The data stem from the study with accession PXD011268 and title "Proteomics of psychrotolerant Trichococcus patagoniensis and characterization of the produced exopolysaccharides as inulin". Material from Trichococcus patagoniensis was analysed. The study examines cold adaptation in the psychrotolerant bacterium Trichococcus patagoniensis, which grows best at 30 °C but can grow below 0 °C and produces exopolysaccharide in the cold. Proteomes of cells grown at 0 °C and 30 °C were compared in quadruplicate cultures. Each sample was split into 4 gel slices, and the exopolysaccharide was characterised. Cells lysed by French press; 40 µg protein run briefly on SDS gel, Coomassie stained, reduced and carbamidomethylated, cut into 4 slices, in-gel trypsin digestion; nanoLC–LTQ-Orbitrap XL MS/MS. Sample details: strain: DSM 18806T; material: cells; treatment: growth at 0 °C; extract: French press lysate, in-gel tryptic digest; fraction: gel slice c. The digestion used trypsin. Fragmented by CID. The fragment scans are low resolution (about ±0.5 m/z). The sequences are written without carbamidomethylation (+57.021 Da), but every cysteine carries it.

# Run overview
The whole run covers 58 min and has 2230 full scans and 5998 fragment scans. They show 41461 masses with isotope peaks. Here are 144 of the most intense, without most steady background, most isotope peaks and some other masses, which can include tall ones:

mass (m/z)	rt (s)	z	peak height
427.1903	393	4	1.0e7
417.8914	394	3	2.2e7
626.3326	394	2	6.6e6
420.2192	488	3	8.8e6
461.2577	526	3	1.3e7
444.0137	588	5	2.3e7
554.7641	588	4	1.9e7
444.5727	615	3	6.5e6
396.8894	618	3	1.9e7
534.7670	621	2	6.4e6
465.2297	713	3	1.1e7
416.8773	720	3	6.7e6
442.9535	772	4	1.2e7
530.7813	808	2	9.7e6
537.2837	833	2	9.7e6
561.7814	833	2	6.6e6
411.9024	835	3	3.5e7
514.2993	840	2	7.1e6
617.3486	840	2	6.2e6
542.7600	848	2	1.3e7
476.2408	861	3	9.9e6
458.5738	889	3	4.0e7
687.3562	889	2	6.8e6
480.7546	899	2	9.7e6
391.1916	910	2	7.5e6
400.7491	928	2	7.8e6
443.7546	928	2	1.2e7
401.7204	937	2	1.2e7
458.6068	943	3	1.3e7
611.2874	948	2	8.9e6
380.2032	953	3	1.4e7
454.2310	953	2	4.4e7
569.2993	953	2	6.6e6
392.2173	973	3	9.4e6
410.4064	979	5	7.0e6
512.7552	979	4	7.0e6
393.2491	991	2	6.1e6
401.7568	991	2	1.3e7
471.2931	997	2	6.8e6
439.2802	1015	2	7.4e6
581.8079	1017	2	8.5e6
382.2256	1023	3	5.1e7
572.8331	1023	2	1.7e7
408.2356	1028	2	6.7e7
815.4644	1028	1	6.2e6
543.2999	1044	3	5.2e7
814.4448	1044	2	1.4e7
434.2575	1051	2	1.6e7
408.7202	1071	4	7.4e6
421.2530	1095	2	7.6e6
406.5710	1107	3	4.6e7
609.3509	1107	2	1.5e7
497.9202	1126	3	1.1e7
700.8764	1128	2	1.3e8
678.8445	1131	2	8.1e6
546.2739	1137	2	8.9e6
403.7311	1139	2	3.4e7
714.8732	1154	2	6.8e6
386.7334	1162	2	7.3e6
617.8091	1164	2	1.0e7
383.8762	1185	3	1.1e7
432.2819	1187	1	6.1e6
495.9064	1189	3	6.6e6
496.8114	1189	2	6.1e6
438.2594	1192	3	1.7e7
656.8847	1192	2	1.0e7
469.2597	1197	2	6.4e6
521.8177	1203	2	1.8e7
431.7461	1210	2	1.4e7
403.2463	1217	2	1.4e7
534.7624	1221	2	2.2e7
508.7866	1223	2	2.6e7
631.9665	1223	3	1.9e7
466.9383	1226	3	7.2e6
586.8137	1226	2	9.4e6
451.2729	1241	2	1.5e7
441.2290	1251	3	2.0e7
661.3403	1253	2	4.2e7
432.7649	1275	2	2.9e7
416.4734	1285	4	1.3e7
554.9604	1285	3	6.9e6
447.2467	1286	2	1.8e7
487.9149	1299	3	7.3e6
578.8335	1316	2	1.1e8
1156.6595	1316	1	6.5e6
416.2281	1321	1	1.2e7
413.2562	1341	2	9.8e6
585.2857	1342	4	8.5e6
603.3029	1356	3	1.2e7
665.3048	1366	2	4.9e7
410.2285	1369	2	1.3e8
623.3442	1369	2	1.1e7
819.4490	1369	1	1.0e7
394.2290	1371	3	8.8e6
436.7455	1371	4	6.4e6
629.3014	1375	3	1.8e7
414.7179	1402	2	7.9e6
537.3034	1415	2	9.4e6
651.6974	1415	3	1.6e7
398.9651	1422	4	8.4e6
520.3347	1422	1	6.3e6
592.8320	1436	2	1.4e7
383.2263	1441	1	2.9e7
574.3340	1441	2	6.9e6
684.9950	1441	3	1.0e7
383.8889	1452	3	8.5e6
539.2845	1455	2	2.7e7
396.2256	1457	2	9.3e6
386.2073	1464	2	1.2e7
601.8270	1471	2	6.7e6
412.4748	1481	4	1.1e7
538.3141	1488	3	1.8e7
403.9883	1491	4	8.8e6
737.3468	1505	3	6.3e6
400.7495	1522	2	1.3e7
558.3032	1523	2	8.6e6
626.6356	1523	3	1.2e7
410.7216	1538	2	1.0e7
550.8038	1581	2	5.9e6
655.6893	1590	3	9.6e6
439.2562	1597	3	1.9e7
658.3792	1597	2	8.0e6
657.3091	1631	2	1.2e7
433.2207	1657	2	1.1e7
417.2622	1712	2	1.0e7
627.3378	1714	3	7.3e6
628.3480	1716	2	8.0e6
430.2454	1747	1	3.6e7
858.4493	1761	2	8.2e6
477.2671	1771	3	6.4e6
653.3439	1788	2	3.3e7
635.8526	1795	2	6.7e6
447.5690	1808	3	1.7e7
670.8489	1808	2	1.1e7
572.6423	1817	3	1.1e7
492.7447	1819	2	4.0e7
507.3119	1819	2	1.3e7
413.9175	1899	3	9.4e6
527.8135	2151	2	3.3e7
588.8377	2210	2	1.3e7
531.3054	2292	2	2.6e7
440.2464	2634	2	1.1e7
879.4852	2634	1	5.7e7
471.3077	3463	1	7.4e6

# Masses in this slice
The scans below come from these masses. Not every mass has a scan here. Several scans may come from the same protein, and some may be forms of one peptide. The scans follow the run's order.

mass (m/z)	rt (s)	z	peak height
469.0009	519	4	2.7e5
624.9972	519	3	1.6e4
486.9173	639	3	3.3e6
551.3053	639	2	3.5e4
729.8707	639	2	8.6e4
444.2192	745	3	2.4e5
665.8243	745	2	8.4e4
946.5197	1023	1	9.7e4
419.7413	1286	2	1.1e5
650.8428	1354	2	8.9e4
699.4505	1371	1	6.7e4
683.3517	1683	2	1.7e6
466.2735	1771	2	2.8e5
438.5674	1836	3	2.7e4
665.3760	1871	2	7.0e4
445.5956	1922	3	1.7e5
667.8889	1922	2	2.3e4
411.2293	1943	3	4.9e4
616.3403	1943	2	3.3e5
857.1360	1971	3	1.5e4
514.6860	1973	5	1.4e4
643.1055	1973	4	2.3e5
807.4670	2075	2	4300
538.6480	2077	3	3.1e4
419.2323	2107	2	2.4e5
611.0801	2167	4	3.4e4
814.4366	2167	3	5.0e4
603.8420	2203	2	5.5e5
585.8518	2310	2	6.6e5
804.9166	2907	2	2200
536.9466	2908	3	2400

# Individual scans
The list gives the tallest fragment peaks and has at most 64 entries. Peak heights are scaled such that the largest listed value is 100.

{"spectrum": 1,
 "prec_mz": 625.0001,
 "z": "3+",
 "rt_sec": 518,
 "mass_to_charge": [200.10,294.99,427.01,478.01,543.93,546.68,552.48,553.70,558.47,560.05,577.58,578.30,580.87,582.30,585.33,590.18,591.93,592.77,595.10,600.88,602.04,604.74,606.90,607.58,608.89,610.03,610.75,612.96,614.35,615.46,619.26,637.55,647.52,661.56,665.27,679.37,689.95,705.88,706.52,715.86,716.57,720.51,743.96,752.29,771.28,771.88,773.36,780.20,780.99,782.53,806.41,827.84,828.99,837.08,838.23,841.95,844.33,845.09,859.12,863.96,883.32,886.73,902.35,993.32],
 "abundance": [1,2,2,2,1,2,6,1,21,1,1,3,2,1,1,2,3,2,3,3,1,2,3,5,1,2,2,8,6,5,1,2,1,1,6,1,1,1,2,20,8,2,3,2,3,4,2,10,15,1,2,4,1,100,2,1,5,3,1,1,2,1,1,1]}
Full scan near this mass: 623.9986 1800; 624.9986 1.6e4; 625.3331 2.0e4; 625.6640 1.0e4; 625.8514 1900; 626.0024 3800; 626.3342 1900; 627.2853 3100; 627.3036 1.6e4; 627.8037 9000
Peptide: TVLETGATKHDRTGTGTK [0.99]
From: Thymidylate synthase (thyA, A0A2T5IKT4)
Annotated peaks: 558.47 y16^3; 665.27 y13^2; 715.86 y14^2; 773.36 b8; 780.20 y15^2; 837.08 y16^2

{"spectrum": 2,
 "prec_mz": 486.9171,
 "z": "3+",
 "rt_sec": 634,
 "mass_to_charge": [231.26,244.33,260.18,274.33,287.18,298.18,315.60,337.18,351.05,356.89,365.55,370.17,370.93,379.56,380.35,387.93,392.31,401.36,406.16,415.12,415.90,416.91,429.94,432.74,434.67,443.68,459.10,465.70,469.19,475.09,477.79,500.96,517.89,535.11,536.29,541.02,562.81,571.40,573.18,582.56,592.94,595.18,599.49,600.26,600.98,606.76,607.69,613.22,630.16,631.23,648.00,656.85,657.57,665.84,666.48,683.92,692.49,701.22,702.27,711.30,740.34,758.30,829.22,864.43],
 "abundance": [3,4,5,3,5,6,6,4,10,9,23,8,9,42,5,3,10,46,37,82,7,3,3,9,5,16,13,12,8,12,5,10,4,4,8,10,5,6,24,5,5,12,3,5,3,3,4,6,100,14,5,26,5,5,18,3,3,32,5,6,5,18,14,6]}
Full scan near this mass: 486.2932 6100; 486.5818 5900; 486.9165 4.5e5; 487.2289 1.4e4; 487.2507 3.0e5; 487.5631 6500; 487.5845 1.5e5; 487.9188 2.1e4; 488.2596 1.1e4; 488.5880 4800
Peptide: KHAEEYAGNAQLK [0.99]
From: Glucokinase (C8U37_10717, A0A2T5ILJ1)
Annotated peaks: 260.18 y2; 315.60 y6^2; 337.18 b3; 351.05 y7^2; 370.17 y3-18; 379.56 b6^2; 406.16 b7-18^2; 415.12 b7^2; 432.74 y8^2; 443.68 b8^2; 459.10 y4; 500.96 b9^2; 536.29 b10^2; 573.18 y5; 595.18 b5; 600.26 b11^2; 630.16 y6; 631.23 y6 iso1; 656.85 b12^2 or y12-18^2; 665.84 y12^2; 701.22 y7; 702.27 y7 iso1; 758.30 b6; 829.22 b7; 864.43 y8

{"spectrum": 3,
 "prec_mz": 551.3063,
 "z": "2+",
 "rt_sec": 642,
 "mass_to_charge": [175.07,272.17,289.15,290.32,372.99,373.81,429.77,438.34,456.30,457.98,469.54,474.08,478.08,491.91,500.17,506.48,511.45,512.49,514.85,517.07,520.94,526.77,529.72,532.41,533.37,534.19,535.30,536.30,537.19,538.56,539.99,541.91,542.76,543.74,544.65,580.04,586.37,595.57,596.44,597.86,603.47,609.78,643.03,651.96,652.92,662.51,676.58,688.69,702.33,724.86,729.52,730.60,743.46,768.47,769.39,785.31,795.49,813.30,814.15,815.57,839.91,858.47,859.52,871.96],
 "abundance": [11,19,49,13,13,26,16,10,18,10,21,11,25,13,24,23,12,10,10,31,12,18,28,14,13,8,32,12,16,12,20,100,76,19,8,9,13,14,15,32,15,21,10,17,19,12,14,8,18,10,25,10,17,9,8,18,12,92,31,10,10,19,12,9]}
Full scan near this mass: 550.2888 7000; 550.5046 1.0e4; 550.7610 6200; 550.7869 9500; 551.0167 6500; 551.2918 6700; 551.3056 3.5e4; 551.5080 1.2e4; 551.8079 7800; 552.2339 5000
Peptide: no confident match

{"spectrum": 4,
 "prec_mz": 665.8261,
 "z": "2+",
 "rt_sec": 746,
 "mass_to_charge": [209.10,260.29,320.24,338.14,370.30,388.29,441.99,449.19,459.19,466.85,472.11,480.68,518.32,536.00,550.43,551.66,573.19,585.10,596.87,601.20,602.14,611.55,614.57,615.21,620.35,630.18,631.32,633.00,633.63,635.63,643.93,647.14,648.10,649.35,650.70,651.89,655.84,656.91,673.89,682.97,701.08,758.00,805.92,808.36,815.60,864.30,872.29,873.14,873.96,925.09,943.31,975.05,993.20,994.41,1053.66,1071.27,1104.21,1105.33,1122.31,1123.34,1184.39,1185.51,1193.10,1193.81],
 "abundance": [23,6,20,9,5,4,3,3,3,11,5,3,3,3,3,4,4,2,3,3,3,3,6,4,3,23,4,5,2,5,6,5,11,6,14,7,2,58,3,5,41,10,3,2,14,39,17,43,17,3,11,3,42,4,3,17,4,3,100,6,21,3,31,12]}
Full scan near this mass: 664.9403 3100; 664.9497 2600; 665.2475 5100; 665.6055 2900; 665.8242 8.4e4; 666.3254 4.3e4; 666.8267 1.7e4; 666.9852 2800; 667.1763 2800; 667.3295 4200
Against scan 2, the neutral mass is about 128.09 Da lighter. The peaks in common include that scan's y4, y5 and y8. Moved by the same mass: that scan's b3 to 209.10 (b2 here), b5 to 466.85 (b4 here).
Peptide: HAEEYAGNAQLK [0.99]
From: Glucokinase (C8U37_10717, A0A2T5ILJ1)
Annotated peaks: 209.10 b2; 338.14 b3; 388.29 y3; 449.19 b4-18; 459.19 y4; 466.85 b4; 573.19 y5; 630.18 y6 or b5; 656.91 precursor-18^2; 701.08 y7 or b6; 758.00 b7; 864.30 y8; 872.29 b8; 925.09 b9-18; 943.31 b9; 993.20 y9; 1071.27 b10; 1122.31 y10; 1123.34 y10 iso1; 1184.39 b11; 1185.51 b11 iso1; 1193.10 y11

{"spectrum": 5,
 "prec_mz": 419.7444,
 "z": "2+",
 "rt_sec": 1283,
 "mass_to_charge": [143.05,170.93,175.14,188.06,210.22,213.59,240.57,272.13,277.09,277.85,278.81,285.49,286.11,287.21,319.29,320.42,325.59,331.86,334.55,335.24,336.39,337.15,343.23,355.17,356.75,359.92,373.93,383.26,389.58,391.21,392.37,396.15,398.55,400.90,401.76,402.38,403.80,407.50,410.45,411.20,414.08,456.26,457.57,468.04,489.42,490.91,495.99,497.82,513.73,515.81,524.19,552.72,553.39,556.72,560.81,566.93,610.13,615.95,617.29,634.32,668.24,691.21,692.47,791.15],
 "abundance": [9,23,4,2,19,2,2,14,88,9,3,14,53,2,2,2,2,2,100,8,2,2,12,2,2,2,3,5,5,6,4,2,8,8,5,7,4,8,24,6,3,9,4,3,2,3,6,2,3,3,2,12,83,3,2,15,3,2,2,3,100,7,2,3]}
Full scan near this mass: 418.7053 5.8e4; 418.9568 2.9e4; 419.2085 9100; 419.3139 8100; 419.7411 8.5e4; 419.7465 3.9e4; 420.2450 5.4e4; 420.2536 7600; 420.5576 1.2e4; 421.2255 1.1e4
Peptide: GLDPIAPR [0.99]
From: Citrate synthase (C8U37_101224, A0A2T5IRC6)
Annotated peaks: 143.05 a2; 170.93 b2; 175.14 y1; 272.13 y2; 277.09 y5^2; 286.11 b3; 334.55 y6^2; 343.23 y3; 383.26 b4; 456.26 y4; 553.39 y5; 668.24 y6

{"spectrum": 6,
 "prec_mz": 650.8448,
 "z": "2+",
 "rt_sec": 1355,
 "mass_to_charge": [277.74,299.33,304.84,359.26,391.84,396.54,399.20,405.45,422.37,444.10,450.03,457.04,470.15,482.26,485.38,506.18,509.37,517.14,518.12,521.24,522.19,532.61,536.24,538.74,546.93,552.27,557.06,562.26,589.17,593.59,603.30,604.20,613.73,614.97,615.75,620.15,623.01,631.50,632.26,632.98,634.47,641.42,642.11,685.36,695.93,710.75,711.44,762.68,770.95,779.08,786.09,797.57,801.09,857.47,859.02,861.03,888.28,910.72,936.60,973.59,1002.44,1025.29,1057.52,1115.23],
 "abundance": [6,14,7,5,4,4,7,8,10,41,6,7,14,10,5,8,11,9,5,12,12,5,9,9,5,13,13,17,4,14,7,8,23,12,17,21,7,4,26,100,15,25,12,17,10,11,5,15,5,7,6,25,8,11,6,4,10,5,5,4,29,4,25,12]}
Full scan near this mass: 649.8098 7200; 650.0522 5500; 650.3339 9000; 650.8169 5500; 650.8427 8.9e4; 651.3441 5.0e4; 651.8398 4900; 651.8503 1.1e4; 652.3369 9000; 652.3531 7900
Peptide: NAISETIQAEPK [0.99]
From: Pantothenate synthetase (panC, A0A2T5IRB6)
Annotated peaks: 299.33 b3; 444.10 y4; 642.11 precursor-18^2; 685.36 y6; 711.44 b7-18; 857.47 b8; 1002.44 y9; 1057.52 b10

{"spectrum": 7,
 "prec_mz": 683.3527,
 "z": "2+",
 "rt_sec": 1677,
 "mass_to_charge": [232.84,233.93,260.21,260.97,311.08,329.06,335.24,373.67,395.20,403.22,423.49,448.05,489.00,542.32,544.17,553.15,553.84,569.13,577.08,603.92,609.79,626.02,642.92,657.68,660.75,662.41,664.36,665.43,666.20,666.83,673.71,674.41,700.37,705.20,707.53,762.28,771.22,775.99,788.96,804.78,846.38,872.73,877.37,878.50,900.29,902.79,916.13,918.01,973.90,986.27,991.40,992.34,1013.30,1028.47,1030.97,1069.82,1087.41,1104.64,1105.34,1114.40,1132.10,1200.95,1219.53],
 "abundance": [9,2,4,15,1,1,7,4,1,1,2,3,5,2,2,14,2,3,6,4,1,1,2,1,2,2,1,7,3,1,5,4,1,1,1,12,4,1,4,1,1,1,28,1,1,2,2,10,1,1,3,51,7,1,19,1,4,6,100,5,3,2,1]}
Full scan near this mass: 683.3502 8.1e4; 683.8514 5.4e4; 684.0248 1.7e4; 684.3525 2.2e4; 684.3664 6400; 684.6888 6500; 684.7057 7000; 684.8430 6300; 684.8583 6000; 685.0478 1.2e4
Peptide: FIIDDGQEITSK [0.99]
From: Glucokinase (C8U37_10717, A0A2T5ILJ1)
Annotated peaks: 232.84 a2; 260.97 b2; 335.24 y3; 448.05 y4; 489.00 b4; 553.15 y10^2; 577.08 y5; 674.41 precursor-18^2; 762.28 y7; 771.22 b7-18; 877.37 y8; 878.50 y8 iso1; 918.01 b8; 992.34 y9; 1013.30 b9-18; 1087.41 y10-18; 1105.34 y10; 1114.40 b10-18

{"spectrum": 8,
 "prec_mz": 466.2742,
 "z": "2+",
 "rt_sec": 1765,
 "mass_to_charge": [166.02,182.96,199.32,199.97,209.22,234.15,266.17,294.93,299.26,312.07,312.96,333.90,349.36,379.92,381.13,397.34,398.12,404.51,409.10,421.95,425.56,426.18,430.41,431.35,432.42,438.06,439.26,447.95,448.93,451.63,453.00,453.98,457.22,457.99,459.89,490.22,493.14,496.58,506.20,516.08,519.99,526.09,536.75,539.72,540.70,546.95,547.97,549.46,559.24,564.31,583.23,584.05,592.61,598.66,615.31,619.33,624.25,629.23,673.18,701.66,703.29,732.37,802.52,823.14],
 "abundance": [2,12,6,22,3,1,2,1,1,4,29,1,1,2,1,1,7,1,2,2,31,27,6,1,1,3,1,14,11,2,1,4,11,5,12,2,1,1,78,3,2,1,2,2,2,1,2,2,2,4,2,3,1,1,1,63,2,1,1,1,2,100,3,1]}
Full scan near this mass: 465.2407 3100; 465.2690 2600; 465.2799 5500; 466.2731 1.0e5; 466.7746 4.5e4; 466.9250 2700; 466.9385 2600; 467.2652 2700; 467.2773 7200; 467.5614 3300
Peptide: AQIIPFSR [0.99]
From: UDP-N-acetylmuramoylalanine--D-glutamate ligase (murD, A0A2T5IR27)
Annotated peaks: 182.96 b2-17; 199.97 b2; 312.96 b3; 398.12 a4; 426.18 b4; 457.22 precursor-18^2; 506.20 y4; 619.33 y5; 732.37 y6

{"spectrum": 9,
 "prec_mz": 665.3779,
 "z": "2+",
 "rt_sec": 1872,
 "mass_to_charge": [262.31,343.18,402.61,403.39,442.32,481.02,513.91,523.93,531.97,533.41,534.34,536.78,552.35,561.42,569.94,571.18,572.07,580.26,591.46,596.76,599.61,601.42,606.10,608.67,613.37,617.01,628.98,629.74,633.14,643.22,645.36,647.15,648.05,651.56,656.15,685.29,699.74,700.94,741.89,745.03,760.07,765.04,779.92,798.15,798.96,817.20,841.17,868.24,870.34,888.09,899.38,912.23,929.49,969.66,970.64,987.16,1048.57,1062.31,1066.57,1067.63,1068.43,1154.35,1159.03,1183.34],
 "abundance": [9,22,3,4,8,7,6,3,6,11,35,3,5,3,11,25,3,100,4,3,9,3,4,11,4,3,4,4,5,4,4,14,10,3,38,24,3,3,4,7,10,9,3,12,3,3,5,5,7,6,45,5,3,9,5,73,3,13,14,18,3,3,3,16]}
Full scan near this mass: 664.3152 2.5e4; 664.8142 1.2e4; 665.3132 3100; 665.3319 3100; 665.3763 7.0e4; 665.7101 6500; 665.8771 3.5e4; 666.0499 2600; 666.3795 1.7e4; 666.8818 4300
Peptide: LGPYTLDQVPVK [0.99]
From: Ribosome biogenesis GTPase A (C8U37_10814, A0A2T5IKU9)
Annotated peaks: 343.18 y6^2 or y3; 513.91 b5-18; 531.97 b5; 569.94 y5; 571.18 y10-18^2; 580.26 y10^2; 599.61 y11-18^2; 608.67 y11^2; 656.15 precursor-18^2; 685.29 y6; 760.07 b7; 798.15 y7; 798.96 y7 iso1; 888.09 b8; 899.38 y8; 987.16 b9; 1062.31 y9; 1183.34 b11

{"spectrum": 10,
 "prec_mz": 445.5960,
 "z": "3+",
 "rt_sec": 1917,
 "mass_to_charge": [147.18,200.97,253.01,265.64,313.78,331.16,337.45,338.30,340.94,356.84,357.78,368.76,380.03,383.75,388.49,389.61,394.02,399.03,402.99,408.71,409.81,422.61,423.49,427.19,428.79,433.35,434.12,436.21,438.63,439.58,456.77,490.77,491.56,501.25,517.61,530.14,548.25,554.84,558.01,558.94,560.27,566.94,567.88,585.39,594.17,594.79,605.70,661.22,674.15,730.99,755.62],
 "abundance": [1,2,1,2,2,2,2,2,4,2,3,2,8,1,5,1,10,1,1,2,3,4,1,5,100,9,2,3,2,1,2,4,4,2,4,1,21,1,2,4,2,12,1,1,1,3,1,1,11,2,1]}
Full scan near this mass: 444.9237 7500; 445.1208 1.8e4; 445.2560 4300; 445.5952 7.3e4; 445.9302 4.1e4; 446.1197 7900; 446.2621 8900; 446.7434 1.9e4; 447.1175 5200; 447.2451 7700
Peptide: KFIGIDLGGTSVK [0.99]
From: Glucokinase (C8U37_10717, A0A2T5ILJ1)
Annotated peaks: 331.16 y7^2; 394.02 b7^2; 422.61 b8^2; 548.25 y6; 674.15 b6

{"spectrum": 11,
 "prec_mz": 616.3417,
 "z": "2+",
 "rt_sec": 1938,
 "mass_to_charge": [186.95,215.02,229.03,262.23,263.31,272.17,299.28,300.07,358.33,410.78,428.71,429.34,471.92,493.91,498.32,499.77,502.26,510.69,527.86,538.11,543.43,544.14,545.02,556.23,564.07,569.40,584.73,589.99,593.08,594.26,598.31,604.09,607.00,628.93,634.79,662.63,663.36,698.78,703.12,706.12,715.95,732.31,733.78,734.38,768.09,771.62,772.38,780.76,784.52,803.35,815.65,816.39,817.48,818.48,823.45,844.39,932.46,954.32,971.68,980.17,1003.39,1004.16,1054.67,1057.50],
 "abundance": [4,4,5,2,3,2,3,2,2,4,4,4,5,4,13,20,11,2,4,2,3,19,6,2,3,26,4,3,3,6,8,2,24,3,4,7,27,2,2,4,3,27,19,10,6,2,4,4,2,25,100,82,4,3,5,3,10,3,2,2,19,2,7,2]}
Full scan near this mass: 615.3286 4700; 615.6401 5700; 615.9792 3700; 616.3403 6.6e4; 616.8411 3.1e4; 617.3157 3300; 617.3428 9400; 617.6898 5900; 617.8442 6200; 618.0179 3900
Peptide: VEAEAYAPLLR [0.99]
From: Alpha/beta hydrolase family protein (C8U37_10624, A0A2T5IM47)
Annotated peaks: 229.03 b2; 272.17 a3; 498.32 y4; 502.26 y9^2; 569.40 y5; 607.00 precursor-18^2; 663.36 b6; 732.31 y6; 734.38 b7; 803.35 y7; 932.46 y8; 1003.39 y9; 1057.50 b10

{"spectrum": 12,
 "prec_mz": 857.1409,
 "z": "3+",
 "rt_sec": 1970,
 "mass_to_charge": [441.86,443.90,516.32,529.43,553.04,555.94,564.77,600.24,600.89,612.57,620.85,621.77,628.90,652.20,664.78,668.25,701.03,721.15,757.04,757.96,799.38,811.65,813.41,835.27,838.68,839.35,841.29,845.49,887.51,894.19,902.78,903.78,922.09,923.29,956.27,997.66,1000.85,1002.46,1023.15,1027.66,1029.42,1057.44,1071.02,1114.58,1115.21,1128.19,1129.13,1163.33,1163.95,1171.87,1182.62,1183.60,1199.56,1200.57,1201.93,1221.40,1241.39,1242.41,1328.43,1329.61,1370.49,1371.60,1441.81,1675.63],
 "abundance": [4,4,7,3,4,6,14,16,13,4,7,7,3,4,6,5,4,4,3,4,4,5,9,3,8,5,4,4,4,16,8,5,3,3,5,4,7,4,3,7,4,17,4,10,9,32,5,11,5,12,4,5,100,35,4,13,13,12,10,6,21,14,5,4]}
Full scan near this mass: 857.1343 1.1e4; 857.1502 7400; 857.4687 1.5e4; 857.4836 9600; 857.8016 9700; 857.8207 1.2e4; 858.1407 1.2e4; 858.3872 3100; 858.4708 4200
Peptide: KVNPNVEIYALEPTDSAVLSGKPK [0.99]
From: Cysteine synthase (C8U37_10336, A0A2T5IP97)
Annotated peaks: 553.04 b5; 564.77 b10^2; 600.24 y12^2; 652.20 b6; 664.78 y13^2; 721.15 y14^2; 799.38 y8; 894.19 b8; 1057.44 b9; 1071.02 b20^2; 1114.58 y21^2; 1128.19 b10; 1129.13 b10 iso1; 1163.33 b22^2; 1171.87 y22^2; 1199.56 y12; 1200.57 y12 iso1; 1221.40 y23^2; 1241.39 b11; 1242.41 b11 iso1; 1328.43 y13; 1329.61 y13 iso1; 1370.49 b12; 1371.60 b12 iso1; 1675.63 y16

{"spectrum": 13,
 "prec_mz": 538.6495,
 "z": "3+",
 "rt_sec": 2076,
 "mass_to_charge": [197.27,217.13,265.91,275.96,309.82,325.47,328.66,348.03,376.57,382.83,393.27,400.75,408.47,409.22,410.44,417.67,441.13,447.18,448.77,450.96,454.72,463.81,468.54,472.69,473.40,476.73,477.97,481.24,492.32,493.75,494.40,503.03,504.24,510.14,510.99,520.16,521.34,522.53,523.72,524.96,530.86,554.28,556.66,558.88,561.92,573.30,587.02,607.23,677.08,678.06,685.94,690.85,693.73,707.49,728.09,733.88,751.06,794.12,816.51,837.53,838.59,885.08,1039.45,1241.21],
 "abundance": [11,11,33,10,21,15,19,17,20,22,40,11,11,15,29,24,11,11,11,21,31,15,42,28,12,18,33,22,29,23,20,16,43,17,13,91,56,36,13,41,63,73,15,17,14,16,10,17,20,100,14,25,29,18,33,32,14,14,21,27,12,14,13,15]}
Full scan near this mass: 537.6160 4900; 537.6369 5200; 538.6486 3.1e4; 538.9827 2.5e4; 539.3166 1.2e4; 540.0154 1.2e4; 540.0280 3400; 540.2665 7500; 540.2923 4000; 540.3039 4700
Peptide: LNKVVPEGVADVFVK [0.99]
From: Cysteine synthase (C8U37_10336, A0A2T5IP97)
Annotated peaks: 197.27 y3^2; 393.27 y3; 410.44 b8-18^2; 417.67 y8^2; 468.54 b9^2; 473.40 y9-18^2; 492.32 y4; 504.24 b10^2; 530.86 y10^2; 554.28 b5; 561.92 b11^2; 607.23 y5; 751.06 y14^2; 816.51 y8-18; 837.53 b8; 838.59 b8 iso1

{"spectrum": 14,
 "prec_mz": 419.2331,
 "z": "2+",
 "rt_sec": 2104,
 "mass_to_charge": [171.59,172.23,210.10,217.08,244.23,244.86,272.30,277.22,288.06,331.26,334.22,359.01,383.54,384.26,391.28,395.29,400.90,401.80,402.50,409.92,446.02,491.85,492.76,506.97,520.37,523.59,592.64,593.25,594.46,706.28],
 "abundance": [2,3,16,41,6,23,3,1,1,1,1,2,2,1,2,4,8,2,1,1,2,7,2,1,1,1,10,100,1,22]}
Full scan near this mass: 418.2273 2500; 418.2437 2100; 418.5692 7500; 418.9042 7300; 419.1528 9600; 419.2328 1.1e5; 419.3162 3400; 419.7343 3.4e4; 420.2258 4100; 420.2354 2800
Peptide: MIFDLAK [0.95]
From: Glucokinase (C8U37_10717, A0A2T5ILJ1)
Annotated peaks: 217.08 a2; 244.86 b2; 446.02 y4; 593.25 y5; 706.28 y6

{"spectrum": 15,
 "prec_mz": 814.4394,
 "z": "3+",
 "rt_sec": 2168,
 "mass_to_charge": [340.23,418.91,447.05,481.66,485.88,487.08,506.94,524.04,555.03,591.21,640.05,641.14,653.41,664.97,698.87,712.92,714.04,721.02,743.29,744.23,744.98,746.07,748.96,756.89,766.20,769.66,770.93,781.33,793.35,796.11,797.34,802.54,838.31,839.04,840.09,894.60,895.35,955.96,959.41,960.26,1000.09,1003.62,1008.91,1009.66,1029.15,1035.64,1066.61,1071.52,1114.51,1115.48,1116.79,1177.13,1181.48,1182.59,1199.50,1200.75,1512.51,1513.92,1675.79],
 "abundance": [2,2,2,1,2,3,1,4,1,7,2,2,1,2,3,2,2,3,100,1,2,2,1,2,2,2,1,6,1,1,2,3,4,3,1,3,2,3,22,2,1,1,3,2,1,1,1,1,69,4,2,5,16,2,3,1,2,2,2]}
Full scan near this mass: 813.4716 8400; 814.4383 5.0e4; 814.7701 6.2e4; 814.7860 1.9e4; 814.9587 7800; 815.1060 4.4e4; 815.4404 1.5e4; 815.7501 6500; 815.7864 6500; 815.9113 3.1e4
Relative to scan 12, this peptide measures about 128.10 Da lighter. Shared peaks include scan 12's y12 and y21^2. Shifted by that mass: that scan's b6 to 524.04 (b5 here).
Peptide: VNPNVEIYALEPTDSAVLSGKPK [0.90]
From: Cysteine synthase (C8U37_10336, A0A2T5IP97)
Annotated peaks: 524.04 b5; 721.02 b13^2; 743.29 y21^3; 756.89 y15^2; 769.66 b14-18^2; 838.31 y16^2; 959.41 y18^2; 1008.91 y19^2; 1114.51 y21^2; 1181.48 y12-18; 1182.59 y12-18 iso1; 1199.50 y12

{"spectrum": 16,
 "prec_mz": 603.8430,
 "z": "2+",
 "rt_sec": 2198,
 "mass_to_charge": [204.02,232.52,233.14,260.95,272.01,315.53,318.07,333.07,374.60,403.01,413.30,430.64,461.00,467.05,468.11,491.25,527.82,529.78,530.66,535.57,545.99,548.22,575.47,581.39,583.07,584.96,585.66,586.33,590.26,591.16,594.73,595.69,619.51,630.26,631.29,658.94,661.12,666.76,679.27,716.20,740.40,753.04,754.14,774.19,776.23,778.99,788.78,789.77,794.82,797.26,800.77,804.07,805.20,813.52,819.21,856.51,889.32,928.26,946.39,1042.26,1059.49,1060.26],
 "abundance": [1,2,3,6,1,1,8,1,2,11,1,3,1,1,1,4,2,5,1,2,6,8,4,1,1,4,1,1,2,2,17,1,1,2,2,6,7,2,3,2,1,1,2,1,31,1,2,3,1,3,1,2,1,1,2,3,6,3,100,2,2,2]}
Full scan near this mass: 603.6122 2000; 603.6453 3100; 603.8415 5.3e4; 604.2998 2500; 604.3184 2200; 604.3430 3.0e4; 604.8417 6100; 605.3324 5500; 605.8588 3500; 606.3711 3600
Peptide: FIGIDLGGTSVK [0.99]
From: Glucokinase (C8U37_10717, A0A2T5ILJ1)
Annotated peaks: 233.14 a2; 260.95 b2; 318.07 b3; 403.01 a4; 491.25 y5; 545.99 b5; 548.22 y6; 594.73 precursor-18^2; 661.12 y7; 776.23 y8; 889.32 y9; 928.26 y10-18; 946.39 y10; 1060.26 b11

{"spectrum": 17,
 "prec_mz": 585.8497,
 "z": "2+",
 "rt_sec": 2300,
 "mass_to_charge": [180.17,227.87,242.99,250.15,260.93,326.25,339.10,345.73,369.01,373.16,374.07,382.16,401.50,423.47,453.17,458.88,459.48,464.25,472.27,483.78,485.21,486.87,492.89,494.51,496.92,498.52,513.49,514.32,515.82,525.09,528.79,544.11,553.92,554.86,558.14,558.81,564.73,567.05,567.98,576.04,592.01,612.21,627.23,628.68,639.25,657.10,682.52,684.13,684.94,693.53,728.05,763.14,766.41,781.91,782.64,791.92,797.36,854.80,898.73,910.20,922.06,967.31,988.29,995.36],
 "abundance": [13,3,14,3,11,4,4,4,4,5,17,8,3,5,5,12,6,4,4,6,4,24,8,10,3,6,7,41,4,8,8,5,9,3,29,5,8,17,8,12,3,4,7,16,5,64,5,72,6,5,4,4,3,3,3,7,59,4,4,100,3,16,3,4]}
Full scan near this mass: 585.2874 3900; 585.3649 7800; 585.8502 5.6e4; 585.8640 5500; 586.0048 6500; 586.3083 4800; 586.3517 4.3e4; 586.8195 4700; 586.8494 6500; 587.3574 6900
Peptide: LM[Oxidation]ILGIPNVGK [0.99]
From: Ribosome biogenesis GTPase A (C8U37_10814, A0A2T5IKU9)
Annotated peaks: 242.99 b2-18; 260.93 b2; 374.07 b3; 458.88 a4; 486.87 b4; 514.32 y5; 544.11 b5; 627.23 y6; 639.25 b6-18; 657.10 b6; 684.13 y7; 684.94 y7 iso1; 797.36 y8; 910.20 y9; 967.31 b9

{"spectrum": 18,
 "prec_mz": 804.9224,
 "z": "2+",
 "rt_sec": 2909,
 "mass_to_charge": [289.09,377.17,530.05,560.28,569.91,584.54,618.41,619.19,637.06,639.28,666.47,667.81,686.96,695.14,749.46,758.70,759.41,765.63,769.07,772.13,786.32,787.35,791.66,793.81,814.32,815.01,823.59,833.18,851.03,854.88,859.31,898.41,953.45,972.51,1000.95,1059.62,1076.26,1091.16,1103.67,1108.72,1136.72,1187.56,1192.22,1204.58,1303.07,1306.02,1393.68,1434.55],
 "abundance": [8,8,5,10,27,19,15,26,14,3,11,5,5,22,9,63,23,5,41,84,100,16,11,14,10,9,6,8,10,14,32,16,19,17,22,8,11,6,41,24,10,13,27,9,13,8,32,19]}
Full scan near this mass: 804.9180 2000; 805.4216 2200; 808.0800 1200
Peptide: TTTTTMITDLLNAGR [0.99]
From: UDP-N-acetylmuramoylalanine--D-glutamate ligase (murD, A0A2T5IR27)
Annotated peaks: 377.17 a4; 530.05 y5; 619.19 b6-18; 637.06 b6; 758.70 y7; 833.18 b8-18; 859.31 y8; 972.51 y9; 1103.67 y10; 1187.56 y11-17; 1204.58 y11; 1434.55 b14

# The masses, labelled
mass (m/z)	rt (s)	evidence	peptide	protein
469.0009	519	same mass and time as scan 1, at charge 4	TVLETGATKHDRTGTGTK	thyA
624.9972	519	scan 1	TVLETGATKHDRTGTGTK	thyA
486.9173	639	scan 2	KHAEEYAGNAQLK	Glucokinase (A0A2T5ILJ1)
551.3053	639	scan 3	unlabelled	-
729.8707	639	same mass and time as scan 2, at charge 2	KHAEEYAGNAQLK	Glucokinase (A0A2T5ILJ1)
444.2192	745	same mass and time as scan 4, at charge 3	HAEEYAGNAQLK	Glucokinase (A0A2T5ILJ1)
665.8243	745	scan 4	HAEEYAGNAQLK	Glucokinase (A0A2T5ILJ1)
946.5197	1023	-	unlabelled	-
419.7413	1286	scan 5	GLDPIAPR	Citrate synthase (A0A2T5IRC6)
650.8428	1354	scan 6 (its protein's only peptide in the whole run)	NAISETIQAEPK	panC (rests on one peptide)
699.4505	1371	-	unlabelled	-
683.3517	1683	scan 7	FIIDDGQEITSK	Glucokinase (A0A2T5ILJ1)
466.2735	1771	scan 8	AQIIPFSR	murD
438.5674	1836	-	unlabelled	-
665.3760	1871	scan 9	LGPYTLDQVPVK	Ribosome biogenesis GTPase A (A0A2T5IKU9)
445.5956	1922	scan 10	KFIGIDLGGTSVK	Glucokinase (A0A2T5ILJ1)
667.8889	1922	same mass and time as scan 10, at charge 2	KFIGIDLGGTSVK	Glucokinase (A0A2T5ILJ1)
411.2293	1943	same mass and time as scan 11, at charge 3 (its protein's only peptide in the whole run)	VEAEAYAPLLR	Alpha/beta hydrolase family protein (A0A2T5IM47) (rests on one peptide)
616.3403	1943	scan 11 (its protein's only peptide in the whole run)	VEAEAYAPLLR	Alpha/beta hydrolase family protein (A0A2T5IM47) (rests on one peptide)
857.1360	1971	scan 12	KVNPNVEIYALEPTDSAVLSGKPK	Cysteine synthase (A0A2T5IP97)
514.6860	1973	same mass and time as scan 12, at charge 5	KVNPNVEIYALEPTDSAVLSGKPK	Cysteine synthase (A0A2T5IP97)
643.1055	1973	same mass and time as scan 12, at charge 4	KVNPNVEIYALEPTDSAVLSGKPK	Cysteine synthase (A0A2T5IP97)
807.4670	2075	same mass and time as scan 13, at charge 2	LNKVVPEGVADVFVK	Cysteine synthase (A0A2T5IP97)
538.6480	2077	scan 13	LNKVVPEGVADVFVK	Cysteine synthase (A0A2T5IP97)
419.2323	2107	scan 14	MIFDLAK	Glucokinase (A0A2T5ILJ1)
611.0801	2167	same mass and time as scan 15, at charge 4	VNPNVEIYALEPTDSAVLSGKPK	Cysteine synthase (A0A2T5IP97)
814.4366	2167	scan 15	VNPNVEIYALEPTDSAVLSGKPK	Cysteine synthase (A0A2T5IP97)
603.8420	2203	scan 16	FIGIDLGGTSVK	Glucokinase (A0A2T5ILJ1)
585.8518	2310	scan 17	LM[Oxidation]ILGIPNVGK	Ribosome biogenesis GTPase A (A0A2T5IKU9)
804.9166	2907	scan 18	TTTTTMITDLLNAGR	murD
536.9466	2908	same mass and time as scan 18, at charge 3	TTTTTMITDLLNAGR	murD

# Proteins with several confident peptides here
- Scans 2, 4, 7, 10, 14 and 16: 6 peptides of Glucokinase (C8U37_10717, A0A2T5ILJ1). These scans cover residues 4-16 and 199-230 of its 322 residues.
- Scans 8 and 18: 2 peptides of UDP-N-acetylmuramoylalanine--D-glutamate ligase (murD, A0A2T5IR27). These scans cover residues 124-138 and 240-247 of its 462 residues.
- Scans 9 and 17: 2 peptides of Ribosome biogenesis GTPase A (C8U37_10814, A0A2T5IKU9). These scans cover residues 125-135 and 271-282 of its 292 residues.
- Scans 12, 13 and 15: 3 peptides of Cysteine synthase (C8U37_10336, A0A2T5IP97). These scans cover residues 20-34 and 193-216 of its 308 residues.